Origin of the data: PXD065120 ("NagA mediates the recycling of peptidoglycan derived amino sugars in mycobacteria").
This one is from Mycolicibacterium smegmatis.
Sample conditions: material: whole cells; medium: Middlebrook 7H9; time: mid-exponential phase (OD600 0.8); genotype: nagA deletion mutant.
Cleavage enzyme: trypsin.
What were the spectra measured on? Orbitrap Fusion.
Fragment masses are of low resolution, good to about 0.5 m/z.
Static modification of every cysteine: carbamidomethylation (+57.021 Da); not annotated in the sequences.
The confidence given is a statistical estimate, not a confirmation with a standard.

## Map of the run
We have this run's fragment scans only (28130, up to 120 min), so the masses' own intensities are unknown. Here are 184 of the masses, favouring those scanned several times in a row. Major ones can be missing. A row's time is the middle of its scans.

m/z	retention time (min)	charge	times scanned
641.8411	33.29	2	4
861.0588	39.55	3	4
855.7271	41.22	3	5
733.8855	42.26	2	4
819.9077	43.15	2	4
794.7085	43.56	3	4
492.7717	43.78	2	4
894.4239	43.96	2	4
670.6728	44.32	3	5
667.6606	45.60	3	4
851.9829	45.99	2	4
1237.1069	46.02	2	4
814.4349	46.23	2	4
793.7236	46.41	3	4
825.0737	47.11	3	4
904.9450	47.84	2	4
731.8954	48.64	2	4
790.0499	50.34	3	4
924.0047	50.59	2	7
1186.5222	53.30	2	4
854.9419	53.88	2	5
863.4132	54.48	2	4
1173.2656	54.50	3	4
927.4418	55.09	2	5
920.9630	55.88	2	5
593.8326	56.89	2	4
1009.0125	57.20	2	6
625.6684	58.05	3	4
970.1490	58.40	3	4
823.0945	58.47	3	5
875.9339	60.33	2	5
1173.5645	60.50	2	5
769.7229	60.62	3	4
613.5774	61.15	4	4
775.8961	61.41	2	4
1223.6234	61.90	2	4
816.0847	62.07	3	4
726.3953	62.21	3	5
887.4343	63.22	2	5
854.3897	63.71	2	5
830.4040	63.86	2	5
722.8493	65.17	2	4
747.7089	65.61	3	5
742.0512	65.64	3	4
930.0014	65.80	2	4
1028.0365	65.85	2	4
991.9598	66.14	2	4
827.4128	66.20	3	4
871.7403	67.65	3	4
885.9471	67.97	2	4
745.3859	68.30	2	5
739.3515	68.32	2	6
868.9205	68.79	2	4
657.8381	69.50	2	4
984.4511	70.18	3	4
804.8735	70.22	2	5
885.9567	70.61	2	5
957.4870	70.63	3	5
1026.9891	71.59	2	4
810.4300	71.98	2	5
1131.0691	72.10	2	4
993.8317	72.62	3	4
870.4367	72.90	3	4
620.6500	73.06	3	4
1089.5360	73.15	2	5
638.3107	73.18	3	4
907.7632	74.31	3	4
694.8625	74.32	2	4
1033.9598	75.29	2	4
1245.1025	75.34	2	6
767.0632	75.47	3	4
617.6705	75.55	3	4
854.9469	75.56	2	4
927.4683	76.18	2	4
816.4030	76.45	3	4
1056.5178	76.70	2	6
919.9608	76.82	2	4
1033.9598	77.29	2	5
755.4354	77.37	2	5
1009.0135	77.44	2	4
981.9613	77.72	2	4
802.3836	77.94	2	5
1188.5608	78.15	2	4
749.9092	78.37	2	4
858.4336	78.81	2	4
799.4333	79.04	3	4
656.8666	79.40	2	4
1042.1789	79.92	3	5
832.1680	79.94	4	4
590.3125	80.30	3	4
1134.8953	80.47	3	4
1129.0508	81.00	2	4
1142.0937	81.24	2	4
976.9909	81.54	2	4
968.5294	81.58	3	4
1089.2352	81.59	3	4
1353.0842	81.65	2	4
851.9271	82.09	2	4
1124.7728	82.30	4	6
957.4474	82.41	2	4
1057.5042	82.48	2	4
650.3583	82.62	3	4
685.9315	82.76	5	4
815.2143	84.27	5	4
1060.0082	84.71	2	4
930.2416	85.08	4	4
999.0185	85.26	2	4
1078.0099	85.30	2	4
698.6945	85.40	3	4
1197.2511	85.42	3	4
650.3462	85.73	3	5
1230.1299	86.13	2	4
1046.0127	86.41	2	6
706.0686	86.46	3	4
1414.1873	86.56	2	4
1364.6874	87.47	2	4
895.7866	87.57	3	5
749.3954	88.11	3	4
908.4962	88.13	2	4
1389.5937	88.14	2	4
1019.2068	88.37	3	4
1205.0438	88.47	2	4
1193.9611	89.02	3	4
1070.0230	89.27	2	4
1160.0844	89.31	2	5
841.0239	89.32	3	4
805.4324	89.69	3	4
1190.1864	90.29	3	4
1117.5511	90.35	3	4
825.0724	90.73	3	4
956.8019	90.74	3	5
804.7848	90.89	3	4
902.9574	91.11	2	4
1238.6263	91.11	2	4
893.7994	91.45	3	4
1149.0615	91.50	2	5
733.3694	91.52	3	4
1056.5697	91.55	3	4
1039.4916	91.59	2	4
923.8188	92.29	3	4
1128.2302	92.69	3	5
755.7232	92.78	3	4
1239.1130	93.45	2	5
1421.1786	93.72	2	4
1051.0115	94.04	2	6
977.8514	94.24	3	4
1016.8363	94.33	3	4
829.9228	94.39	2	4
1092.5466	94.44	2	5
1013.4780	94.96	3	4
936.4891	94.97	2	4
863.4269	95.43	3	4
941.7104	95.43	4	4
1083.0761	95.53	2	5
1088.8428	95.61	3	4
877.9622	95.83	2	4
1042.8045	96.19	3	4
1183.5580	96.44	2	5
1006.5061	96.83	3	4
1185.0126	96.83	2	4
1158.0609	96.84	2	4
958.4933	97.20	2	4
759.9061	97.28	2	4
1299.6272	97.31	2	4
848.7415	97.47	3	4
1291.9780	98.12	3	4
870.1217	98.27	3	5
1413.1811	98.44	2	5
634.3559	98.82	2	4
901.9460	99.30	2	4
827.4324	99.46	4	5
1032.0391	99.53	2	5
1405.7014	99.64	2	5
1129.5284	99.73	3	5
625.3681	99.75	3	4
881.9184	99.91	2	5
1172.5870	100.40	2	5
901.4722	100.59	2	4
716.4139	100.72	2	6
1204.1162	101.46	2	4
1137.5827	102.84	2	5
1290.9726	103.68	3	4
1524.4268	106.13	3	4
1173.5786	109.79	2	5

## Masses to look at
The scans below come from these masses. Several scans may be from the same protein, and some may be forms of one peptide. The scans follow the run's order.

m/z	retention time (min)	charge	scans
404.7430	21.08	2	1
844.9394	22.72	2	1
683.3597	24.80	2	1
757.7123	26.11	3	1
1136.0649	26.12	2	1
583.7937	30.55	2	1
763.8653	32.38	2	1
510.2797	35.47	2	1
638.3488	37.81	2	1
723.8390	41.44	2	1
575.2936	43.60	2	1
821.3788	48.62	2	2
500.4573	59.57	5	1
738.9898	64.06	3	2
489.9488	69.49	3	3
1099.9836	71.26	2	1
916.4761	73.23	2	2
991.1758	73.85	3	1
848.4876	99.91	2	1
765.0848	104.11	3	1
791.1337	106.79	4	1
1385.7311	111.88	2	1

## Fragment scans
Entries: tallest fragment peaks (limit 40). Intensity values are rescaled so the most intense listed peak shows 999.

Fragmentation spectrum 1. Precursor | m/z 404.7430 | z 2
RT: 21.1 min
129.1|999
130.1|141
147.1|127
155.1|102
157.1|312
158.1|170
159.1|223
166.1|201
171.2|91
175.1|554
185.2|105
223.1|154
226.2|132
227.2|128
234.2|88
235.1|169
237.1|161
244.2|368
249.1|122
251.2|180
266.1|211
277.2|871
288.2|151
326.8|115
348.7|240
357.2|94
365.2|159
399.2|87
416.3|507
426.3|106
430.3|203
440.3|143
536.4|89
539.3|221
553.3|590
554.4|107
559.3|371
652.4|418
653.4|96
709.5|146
Plausible peptides: {"GVVHQLR": 0.99}
Protein: Galactofuranosyltransferase GlfT2 (glfT2, A0R628)
Ions assigned: y1 175.1, y2 288.2, y3 416.3, y4 553.3, y4++ 277.2, y5 652.4, y5++ 326.8, b2 157.1, y3-NH3 399.2, a2 129.1, a4 365.2, y4 13C 554.4, y5 13C 653.4

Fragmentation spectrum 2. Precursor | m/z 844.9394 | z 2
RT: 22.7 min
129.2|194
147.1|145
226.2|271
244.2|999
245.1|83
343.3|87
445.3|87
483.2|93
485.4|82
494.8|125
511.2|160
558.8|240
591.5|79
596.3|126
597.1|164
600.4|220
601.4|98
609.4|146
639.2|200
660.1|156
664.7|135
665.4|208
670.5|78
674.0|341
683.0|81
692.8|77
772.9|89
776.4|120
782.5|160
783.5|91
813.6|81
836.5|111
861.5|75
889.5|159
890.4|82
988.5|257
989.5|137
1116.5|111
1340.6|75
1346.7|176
Plausible peptides: {"GSTQHQHLVQTEVPK": 0.99}
Protein: isocitrate lyase (aceA, A0QYL9)
Ions assigned: y1 147.1, y2 244.2, y3 343.3, y13++ 772.9, b5 511.2, b6 639.2, b7 776.4, b8 889.5, b8++ 445.3, b9 988.5, b9++ 494.8, b10 1116.5, b10++ 558.8, b11++ 609.4, b12 1346.7, b12++ 674.0, y1-H2O 129.2, y2-H2O 226.2, y7-H2O 782.5, a5 483.2, a8 861.5, y7-H2O 13C 783.5, b8 13C 890.4, b9 13C 989.5

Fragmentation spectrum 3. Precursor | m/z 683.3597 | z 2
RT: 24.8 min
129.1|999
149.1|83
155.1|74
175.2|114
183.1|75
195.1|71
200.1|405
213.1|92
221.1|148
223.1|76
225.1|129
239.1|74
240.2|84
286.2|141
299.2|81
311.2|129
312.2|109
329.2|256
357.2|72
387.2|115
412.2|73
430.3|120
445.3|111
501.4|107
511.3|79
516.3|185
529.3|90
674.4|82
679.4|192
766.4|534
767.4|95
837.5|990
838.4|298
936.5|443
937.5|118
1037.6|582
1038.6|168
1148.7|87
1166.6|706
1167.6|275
Plausible peptides: {"AKETVASYAAQAR": 0.99}
Protein: Bifunctional short chain isoprenyl diphosphate synthase (MSMEG_1133, A0QRI9)
Ions assigned: y1 175.2, y4 445.3, y5 516.3, y6 679.4, y7 766.4, y8 837.5, y9 936.5, y10 1037.6, y11 1166.6, b2 200.1, b3 329.2, b4 430.3, b5 529.3, y3-NH3 357.2, y11-H2O 1148.7, b2-NH3 183.1, b3-H2O 311.2, b4-H2O 412.2, b5-H2O 511.3, a5 501.4, precursor-H2O++ 674.4, y7 13C 767.4, y8 13C 838.4, y9 13C 937.5, y10 13C 1038.6, y11 13C 1167.6

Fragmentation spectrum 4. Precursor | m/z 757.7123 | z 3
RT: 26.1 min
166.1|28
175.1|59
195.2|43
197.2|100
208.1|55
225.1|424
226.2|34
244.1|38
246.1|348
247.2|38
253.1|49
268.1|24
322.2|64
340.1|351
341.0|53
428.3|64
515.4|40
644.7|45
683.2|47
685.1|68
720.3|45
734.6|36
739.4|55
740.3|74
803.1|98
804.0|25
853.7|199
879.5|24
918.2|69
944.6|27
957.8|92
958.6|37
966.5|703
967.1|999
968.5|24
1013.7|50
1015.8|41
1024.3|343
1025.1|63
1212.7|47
Plausible peptides: {"SHDPETHVRPQINVATQDAR": 0.99}
Protein: Galactofuranosyltransferase GlfT2 (glfT2, A0R628)
Ions assigned: y1 175.1, y2 246.1, y11 1212.7, y12++ 685.1, y13++ 734.6, y14++ 803.1, y15++ 853.7, y16++ 918.2, y17++ 966.5, y18++ 1024.3, b2 225.1, b3 340.1, b18++ 1013.7, y17-H2O++ 957.8, a2 197.2

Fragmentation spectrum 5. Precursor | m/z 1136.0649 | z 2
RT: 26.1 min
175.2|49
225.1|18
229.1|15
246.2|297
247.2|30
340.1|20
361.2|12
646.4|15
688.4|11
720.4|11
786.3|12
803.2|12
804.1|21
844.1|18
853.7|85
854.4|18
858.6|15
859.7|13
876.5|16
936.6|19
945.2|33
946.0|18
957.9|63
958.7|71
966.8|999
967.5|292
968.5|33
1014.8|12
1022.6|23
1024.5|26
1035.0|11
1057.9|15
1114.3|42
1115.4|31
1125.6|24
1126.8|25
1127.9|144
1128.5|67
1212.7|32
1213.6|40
The same neutral mass as scan 4, in a different charge state and at about the same time. Recurring here: that scan's y1, y2, y11, y15++ and y17++.
Plausible peptides: {"SHDPETHVRPQINVATQDAR": 0.99}
Protein: Galactofuranosyltransferase GlfT2 (glfT2, A0R628)
Ions assigned: y1 175.2, y2 246.2, y3 361.2, y11 1212.7, y15++ 853.7, y17++ 966.8, a10 1128.5, precursor-NH3++ 1127.9

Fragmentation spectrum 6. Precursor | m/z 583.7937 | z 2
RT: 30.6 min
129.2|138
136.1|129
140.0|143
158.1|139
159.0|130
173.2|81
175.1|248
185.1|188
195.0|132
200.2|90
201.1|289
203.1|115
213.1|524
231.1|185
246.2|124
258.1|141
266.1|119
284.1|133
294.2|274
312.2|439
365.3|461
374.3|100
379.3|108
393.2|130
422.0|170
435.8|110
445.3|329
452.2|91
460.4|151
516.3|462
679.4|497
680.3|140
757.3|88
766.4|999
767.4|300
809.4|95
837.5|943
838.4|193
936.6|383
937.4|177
Relative to scan 3, this peptide measures about 199.13 Da lighter. Shared peaks include scan 3's y1, y4, y5, y6, y7, y8 and y9. Moved by the same mass: that scan's b4 to 231.1 (b2 here).
Plausible peptides: {"ETVASYAAQAR": 0.99}
Protein: Bifunctional short chain isoprenyl diphosphate synthase (MSMEG_1133, A0QRI9)
Ions assigned: y1 175.1, y2 246.2, y3 374.3, y4 445.3, y5 516.3, y6 679.4, y7 766.4, y8 837.5, y9 936.6, b2 231.1, y1-NH3 158.1, b2-H2O 213.1, b3-H2O 312.2, a2 203.1, imm(Y) 136.1, y6 13C 680.3, y7 13C 767.4, y8 13C 838.4, y9 13C 937.4

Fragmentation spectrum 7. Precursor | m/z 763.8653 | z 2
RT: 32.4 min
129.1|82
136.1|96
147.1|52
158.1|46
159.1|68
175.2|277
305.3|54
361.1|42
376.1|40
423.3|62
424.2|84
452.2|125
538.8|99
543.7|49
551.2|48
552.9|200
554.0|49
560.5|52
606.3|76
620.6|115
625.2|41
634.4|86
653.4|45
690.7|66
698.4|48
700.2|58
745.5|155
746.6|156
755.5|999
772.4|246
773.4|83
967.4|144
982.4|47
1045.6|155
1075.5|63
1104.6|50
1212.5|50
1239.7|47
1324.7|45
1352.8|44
Plausible peptides: {"GAADHVDSVDHYLK": 0.99}
Protein: Bifunctional short chain isoprenyl diphosphate synthase (MSMEG_1133, A0QRI9)
Ions assigned: y1 147.1, y3 423.3, y4 560.5, y9 1075.5, y9++ 538.8, b2 129.1, b5 452.2, b6 551.2, b10 967.4, b11 1104.6, b11++ 552.9, b12++ 634.4, a5 424.2, imm(Y) 136.1

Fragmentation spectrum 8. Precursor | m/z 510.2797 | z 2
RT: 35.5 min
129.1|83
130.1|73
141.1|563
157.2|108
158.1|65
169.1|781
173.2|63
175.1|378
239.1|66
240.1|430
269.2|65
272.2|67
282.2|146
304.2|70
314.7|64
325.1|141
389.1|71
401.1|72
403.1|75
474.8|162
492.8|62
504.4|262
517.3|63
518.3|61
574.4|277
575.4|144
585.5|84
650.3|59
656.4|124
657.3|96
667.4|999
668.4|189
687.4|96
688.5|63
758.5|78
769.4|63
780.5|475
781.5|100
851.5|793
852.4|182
Plausible peptides: {"APAIYTVER": 0.99}
Protein: Acyl-CoA thioesterase 2 (tesB, A0QWG9)
Ions assigned: y1 175.1, y2 304.2, y3 403.1, y4 504.4, y5 667.4, y6 780.5, y7 851.5, y8++ 474.8, b2 169.1, b3 240.1, y1-H2O 157.2, y5-NH3 650.3, a2 141.1, y5 13C 668.4, y6 13C 781.5, y7 13C 852.4

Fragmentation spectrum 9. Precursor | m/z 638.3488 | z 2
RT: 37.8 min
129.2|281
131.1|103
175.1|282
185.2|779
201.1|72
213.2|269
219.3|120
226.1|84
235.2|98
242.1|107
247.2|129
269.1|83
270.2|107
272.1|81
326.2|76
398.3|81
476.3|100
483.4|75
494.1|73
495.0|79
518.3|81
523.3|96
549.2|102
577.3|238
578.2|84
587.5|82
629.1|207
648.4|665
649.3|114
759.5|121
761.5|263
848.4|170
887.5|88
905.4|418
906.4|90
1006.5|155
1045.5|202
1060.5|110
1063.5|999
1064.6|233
Plausible peptides: {"VLGTGSIATATER": 0.99}
Protein: Copper oxidase (MSMEI_3639, I7G3H1)
Ions assigned: y1 175.1, y4 476.3, y5 577.3, y6 648.4, y7 761.5, y8 848.4, y9 905.4, y10 1006.5, y11 1063.5, b2 213.2, b3 270.2, y9-H2O 887.5, y10-H2O++ 495.0, y11-H2O 1045.5, y11-H2O++ 523.3, a2 185.2, a3 242.1, y5 13C 578.2, y6 13C 649.3, y9 13C 906.4, y11 13C 1064.6

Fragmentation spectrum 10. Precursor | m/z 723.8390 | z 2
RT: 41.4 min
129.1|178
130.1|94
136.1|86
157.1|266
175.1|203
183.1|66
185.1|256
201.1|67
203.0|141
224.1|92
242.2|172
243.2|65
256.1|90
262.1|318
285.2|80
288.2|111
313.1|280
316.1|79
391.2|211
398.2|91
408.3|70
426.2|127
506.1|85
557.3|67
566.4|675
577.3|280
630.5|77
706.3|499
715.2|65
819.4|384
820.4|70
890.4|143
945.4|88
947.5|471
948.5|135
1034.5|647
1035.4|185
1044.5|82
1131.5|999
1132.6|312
Plausible peptides: {"SDIPSGALEADESR": 0.99}
Protein: Galactofuranosyltransferase GlfT2 (glfT2, A0R628)
Ions assigned: y2 262.1, y3 391.2, y4 506.1, y5 577.3, y6 706.3, y7 819.4, y8 890.4, y9 947.5, y10 1034.5, y11 1131.5, y11++ 566.4, b2 203.0, b3 316.1, b6 557.3, y1-H2O 157.1, b2-H2O 185.1, a3 288.2, a2 or y1 175.1, y7 13C 820.4, y9 13C 948.5, y10 13C 1035.4, y11 13C 1132.6

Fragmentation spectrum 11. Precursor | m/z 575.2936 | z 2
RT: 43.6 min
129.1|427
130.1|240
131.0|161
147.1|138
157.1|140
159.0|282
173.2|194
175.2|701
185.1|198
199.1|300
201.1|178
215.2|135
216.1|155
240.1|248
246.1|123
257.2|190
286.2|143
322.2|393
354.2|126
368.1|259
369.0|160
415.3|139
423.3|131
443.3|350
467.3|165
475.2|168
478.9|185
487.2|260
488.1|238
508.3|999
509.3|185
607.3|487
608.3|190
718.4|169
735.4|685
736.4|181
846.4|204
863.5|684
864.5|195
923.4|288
Plausible peptides: {"ASQQQVWFR": 0.99}
Protein: Acyl-CoA thioesterase 2 (tesB, A0QWG9)
Ions assigned: y1 175.2, y2 322.2, y3 508.3, y4 607.3, y5 735.4, y6 863.5, b4 415.3, y1-H2O 157.1, y5-NH3 718.4, y6-NH3 846.4, y3 13C 509.3, y4 13C 608.3, y5 13C 736.4, y6 13C 864.5

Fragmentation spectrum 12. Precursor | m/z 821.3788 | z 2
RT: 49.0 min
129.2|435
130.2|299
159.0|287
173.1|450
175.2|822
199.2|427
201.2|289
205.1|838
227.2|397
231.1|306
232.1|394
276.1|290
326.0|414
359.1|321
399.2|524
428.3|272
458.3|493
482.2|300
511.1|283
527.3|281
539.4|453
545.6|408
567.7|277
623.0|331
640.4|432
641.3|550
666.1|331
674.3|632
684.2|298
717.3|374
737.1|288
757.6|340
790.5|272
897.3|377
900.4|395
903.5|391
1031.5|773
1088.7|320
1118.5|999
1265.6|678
Plausible peptides: {"FGATFSGANDEQIER": 0.99}
Protein: Bifunctional short chain isoprenyl diphosphate synthase (MSMEG_1133, A0QRI9)
Ions assigned: y1 175.2, y5 674.3, y7 903.5, y9 1031.5, y10 1118.5, y11 1265.6, y12++ 684.2, b2 205.1, b3 276.1, y4-H2O 527.3, b4-H2O 359.1

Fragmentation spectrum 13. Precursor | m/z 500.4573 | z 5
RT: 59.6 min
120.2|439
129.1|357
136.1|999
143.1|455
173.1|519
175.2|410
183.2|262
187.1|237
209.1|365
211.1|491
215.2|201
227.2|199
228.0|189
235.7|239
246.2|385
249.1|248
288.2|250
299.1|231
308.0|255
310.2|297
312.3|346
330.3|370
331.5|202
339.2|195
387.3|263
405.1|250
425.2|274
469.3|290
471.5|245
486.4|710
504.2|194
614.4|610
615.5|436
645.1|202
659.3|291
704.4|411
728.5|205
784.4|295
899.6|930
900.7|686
Plausible peptides: {"TVAPEFEVHSLHGYFLRPGDAR": 0.60}
Protein: Acyl-CoA thioesterase 2 (tesB, A0QWG9), if the peptide is right
Ions assigned: y1 175.2, y2 246.2, y11++ 645.1, b13+++ 469.3, b2-H2O 183.2, a2 173.1, y7 or b14++ 784.4, imm(F) 120.2, imm(Y) 136.1

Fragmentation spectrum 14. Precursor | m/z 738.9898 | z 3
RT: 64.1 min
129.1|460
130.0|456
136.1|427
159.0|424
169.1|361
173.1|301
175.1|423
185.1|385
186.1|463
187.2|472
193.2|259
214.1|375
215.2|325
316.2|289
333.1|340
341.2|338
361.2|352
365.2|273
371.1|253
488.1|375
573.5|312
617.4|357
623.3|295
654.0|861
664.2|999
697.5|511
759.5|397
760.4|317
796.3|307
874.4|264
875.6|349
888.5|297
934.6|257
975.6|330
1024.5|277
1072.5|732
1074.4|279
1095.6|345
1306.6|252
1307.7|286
Plausible peptides: {"ANFM[Oxidation]WTAAPNAEYDHDFAK": 0.90}
Protein: Galactofuranosyltransferase GlfT2 (glfT2, A0R628)
Ions assigned: y3 365.2, y5 617.4, y8 1024.5, y9 1095.6, y11 1306.6, y11++ 654.0, y18++ 1072.5, b2 186.1, b3 333.1, y1-H2O 129.1, b3-NH3 316.2, imm(Y) 136.1, imm(W) 159.0

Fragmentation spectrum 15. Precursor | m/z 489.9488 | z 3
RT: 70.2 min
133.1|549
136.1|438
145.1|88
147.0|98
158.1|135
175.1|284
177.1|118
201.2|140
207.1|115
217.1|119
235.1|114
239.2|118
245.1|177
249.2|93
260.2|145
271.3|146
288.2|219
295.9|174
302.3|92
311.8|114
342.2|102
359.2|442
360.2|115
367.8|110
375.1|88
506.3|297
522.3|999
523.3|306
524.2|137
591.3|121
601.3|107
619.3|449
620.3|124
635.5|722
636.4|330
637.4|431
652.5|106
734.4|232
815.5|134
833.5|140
Plausible peptides: {"EGVHTLPVLYALR": 0.99}
Protein: Bifunctional short chain isoprenyl diphosphate synthase (MSMEG_1133, A0QRI9)
Ions assigned: y1 175.1, y2 288.2, y3 359.2, y4 522.3, y5 635.5, b6 637.4, b8 833.5, b11++ 591.3, y1-NH3 158.1, y3-NH3 342.2, b5-H2O 506.3, b6-H2O 619.3, b8-H2O 815.5, y6++ or b7++ 367.8, y6 or b7 734.4, imm(Y) 136.1, y3 13C 360.2, b6-H2O 13C 620.3, y5 13C 636.4

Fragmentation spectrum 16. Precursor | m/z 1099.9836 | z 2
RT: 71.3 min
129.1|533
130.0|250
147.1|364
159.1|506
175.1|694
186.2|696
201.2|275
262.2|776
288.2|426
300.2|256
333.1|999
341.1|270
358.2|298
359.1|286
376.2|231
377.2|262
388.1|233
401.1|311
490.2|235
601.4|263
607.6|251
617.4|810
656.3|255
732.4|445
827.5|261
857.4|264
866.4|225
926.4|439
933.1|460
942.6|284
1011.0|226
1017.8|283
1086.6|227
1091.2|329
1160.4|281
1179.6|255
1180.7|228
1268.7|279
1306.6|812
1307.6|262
Compared with scan 14, the neutral mass is about 15.99 Da lighter. Shared peaks include scan 14's b2, b3, y5 and y11.
Plausible peptides: {"ANFMWTAAPNAEYDHDFAK": 0.90}
Protein: Galactofuranosyltransferase GlfT2 (glfT2, A0R628)
Ions assigned: y1 147.1, y5 617.4, y6 732.4, y11 1306.6, b2 186.2, b3 333.1, y1-H2O 129.1, y2-NH3 201.2, b10-H2O 1086.6, precursor-H2O++ 1091.2, imm(W) 159.1, y11 13C 1307.6

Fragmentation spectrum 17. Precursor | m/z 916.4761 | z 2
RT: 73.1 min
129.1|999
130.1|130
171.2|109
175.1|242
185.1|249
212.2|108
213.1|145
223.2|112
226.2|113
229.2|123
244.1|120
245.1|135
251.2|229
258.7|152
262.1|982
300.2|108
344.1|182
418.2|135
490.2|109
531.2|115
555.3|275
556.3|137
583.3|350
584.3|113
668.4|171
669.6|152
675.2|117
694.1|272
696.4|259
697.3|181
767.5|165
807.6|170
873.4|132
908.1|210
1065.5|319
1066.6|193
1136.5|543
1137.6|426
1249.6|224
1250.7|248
Plausible peptides: {"FAGGLHLAGFNTGVIDSR": 0.90}
Protein: CoA binding domain protein (MSMEI_0231, I7FVU5)
Ions assigned: y1 175.1, y2 262.1, y4 490.2, y10 1065.5, y11 1136.5, y12 1249.6, y13++ 694.1, y16++ 807.6, b6 583.3, b7 696.4, b8 767.5, y2-H2O 244.1, y2-NH3 245.1, a5 418.2, a6 555.3, a7 668.4, b6 13C 584.3, y10 13C 1066.6, y11 13C 1137.6

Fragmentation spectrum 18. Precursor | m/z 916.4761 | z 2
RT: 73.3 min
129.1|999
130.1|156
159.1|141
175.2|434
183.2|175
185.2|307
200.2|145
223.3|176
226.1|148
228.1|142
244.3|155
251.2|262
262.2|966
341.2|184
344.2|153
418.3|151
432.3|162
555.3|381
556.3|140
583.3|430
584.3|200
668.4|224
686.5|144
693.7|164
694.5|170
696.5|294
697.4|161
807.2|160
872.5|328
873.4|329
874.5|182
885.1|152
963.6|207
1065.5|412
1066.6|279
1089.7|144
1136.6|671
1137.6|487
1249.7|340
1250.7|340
Same precursor as scan 17 and at about the same time. Shared peaks include scan 17's b6, b7, y1, y2, y10, y11, y12 and y13++.
Plausible peptides: {"FAGGLHLAGFNTGVIDSR": 0.90}
Protein: CoA binding domain protein (MSMEI_0231, I7FVU5)
Ions assigned: y1 175.2, y2 262.2, y10 1065.5, y11 1136.6, y12 1249.7, y13++ 693.7, b6 583.3, b7 696.5, a5 418.3, a6 555.3, a7 668.4, b6 13C 584.3, b7 13C 697.4, y10 13C 1066.6, y11 13C 1137.6

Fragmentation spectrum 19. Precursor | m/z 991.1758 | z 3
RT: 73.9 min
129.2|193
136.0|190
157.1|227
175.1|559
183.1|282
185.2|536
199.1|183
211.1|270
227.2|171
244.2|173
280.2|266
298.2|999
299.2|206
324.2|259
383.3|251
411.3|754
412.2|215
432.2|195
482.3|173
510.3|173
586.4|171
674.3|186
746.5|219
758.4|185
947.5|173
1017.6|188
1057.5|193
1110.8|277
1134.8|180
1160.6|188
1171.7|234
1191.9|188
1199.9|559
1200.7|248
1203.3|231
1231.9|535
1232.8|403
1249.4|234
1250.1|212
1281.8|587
Plausible peptides: {"SPILVGGQMLNLQEPSHLHVM[Oxidation]GEVVDR": 0.90}
Protein: Galactofuranosyltransferase GlfT2 (glfT2, A0R628)
Ions assigned: y1 175.1, y6 674.3, y9 1057.5, y13++ 746.5, y19++ 1110.8, y21++ 1203.3, y22++ 1231.9, b2 185.2, b3 298.2, b4 411.3, b5 510.3, b3-H2O 280.2, b19-H2O++ 1017.6, a4 383.3, a5 482.3, a2 or y1-H2O 157.1, b4 13C 412.2

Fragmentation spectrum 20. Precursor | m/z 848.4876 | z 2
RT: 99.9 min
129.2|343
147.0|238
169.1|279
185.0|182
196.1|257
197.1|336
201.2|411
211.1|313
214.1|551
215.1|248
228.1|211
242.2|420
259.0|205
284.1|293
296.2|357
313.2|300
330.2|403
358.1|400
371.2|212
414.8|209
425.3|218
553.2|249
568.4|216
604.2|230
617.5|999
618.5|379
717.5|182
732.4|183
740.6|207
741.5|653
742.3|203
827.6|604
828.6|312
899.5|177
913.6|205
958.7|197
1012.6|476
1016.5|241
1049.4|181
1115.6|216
Plausible peptides: {"QIAEELGQPLPLFIK": 0.99}
Protein: Galactofuranosyltransferase GlfT2 (glfT2, A0R628)
Ions assigned: y1 147.0, y5 617.5, y7 827.6, y9 1012.6, b2 242.2, b3 313.2, b7 741.5, y1-H2O 129.2, b3-NH3 296.2, b4-NH3 425.3, b5-H2O 553.2, a2 214.1, y5 13C 618.5, y7 13C 828.6

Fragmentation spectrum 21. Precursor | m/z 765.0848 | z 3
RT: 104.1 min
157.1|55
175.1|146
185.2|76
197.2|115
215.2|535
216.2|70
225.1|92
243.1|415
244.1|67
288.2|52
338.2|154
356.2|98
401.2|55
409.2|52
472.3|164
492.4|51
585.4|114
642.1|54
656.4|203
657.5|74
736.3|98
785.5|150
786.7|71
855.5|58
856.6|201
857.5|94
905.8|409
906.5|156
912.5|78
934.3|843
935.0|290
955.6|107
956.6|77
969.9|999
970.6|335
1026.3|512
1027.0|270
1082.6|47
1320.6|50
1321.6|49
Plausible peptides: {"ELLAGPIERDEDVAEALALLR": 0.99}
Protein: Bifunctional short chain isoprenyl diphosphate synthase (MSMEG_1133, A0QRI9)
Ions assigned: y1 175.1, y2 288.2, y3 401.2, y4 472.3, y5 585.4, y6 656.4, y7 785.5, y8 856.6, y9 955.6, y13++ 736.3, y16++ 905.8, y17++ 934.3, y18++ 969.9, y19++ 1026.3, y20++ 1082.6, b2 243.1, b3 356.2, y1-H2O 157.1, b2-H2O 225.1, b3-H2O 338.2, b4-H2O 409.2, b12-H2O 1320.6, a2 215.2, y6 13C 657.5, y7 13C 786.7, y8 13C 857.5, y9 13C 956.6

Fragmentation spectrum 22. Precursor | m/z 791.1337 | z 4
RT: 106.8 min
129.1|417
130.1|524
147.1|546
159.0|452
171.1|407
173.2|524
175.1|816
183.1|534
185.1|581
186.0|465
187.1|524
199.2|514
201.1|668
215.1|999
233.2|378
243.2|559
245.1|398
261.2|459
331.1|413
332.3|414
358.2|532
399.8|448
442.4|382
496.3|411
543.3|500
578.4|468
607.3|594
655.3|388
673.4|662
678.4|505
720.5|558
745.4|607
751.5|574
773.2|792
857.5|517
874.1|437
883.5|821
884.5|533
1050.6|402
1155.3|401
Plausible peptides: {"IEDLM[Oxidation]SDELGKADELMAEAVQHLFQAGGK": 0.60, "IEDLMSDELGKADELM[Oxidation]AEAVQHLFQAGGK": 0.30}
The doubt is over which residue is modified.
Protein: Bifunctional short chain isoprenyl diphosphate synthase (MSMEG_1133, A0QRI9)
Ions assigned for the first candidate: y1 147.1, y3 261.2, y4 332.3, y6 607.3, y7 720.5, y8 857.5, y13++ 678.4, y14+++ 496.3, y20++ 1050.6, b2 243.2, b3 358.2, y1-H2O 129.1, a2 215.1

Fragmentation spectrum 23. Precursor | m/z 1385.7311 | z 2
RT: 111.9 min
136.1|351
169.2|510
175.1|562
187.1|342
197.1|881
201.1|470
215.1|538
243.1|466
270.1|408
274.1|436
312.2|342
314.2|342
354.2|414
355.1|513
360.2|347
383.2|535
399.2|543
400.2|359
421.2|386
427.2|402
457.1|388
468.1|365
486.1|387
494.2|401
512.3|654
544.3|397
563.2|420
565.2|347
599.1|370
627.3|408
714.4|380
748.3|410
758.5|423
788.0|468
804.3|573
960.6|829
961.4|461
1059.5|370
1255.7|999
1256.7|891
Plausible peptides: {"EIEGTPVYPSLSELPVVPDLVDVFR": 0.90}
Protein: CoA binding domain protein (MSMEI_0231, I7FVU5)
Ions assigned: y1 175.1, y3 421.2, y8 960.6, y9 1059.5, y11 1255.7, b2 243.1, b6 627.3, b3-H2O 354.2, b5-H2O 512.3, a2 215.1, imm(Y) 136.1, y8 13C 961.4, y11 13C 1256.7

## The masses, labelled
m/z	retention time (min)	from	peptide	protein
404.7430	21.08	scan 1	GVVHQLR	glfT2
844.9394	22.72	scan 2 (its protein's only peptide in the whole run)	GSTQHQHLVQTEVPK	aceA (rests on one peptide)
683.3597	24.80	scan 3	AKETVASYAAQAR	Bifunctional short chain isoprenyl diphosphate synthase (A0QRI9)
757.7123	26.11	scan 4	SHDPETHVRPQINVATQDAR	glfT2
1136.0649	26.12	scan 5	SHDPETHVRPQINVATQDAR	glfT2
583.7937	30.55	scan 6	ETVASYAAQAR	Bifunctional short chain isoprenyl diphosphate synthase (A0QRI9)
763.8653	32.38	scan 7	GAADHVDSVDHYLK	Bifunctional short chain isoprenyl diphosphate synthase (A0QRI9)
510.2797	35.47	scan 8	APAIYTVER	tesB
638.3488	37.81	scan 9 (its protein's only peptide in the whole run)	VLGTGSIATATER	Copper oxidase (I7G3H1) (rests on one peptide)
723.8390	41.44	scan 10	SDIPSGALEADESR	glfT2
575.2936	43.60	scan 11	ASQQQVWFR	tesB
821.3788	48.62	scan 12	FGATFSGANDEQIER	Bifunctional short chain isoprenyl diphosphate synthase (A0QRI9)
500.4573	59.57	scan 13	TVAPEFEVHSLHGYFLRPGDAR (uncertain)	tesB, if the peptide is right
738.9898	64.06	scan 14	ANFM[Oxidation]WTAAPNAEYDHDFAK	glfT2
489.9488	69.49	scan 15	EGVHTLPVLYALR	Bifunctional short chain isoprenyl diphosphate synthase (A0QRI9)
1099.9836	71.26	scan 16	ANFMWTAAPNAEYDHDFAK	glfT2
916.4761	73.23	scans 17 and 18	FAGGLHLAGFNTGVIDSR	CoA binding domain protein (I7FVU5)
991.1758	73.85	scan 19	SPILVGGQMLNLQEPSHLHVM[Oxidation]GEVVDR	glfT2
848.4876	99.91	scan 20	QIAEELGQPLPLFIK	glfT2
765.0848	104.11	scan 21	ELLAGPIERDEDVAEALALLR	Bifunctional short chain isoprenyl diphosphate synthase (A0QRI9)
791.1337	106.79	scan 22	IEDLM[Oxidation]SDELGKADELMAEAVQHLFQAGGK (site uncertain)	Bifunctional short chain isoprenyl diphosphate synthase (A0QRI9)
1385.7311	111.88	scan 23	EIEGTPVYPSLSELPVVPDLVDVFR	CoA binding domain protein (I7FVU5)

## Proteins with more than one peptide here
- Scans 1, 4, 5, 10, 14, 16, 19 and 20: 6 peptides of Galactofuranosyltransferase GlfT2 (glfT2, A0R628). These scans cover residues 2-15, 289-334, 367-381 and 538-564 of its 646 residues.
- Scans 3, 6, 7, 12, 15, 21 and 22: 7 peptides of Bifunctional short chain isoprenyl diphosphate synthase (MSMEG_1133, A0QRI9). These scans cover residues 23-51, 158-171, 187-201, 239-251, 262-282 and 290-302 of its 329 residues.
- Scans 8 and 11: 2 peptides of Acyl-CoA thioesterase 2 (tesB, A0QWG9). These scans cover residues 70-78 and 165-173 of its 283 residues. Scan 13 may belong here too.
- Scans 17, 18 and 23: 2 peptides of CoA binding domain protein (MSMEI_0231, I7FVU5). These scans cover residues 54-78 and 133-150 of its 156 residues.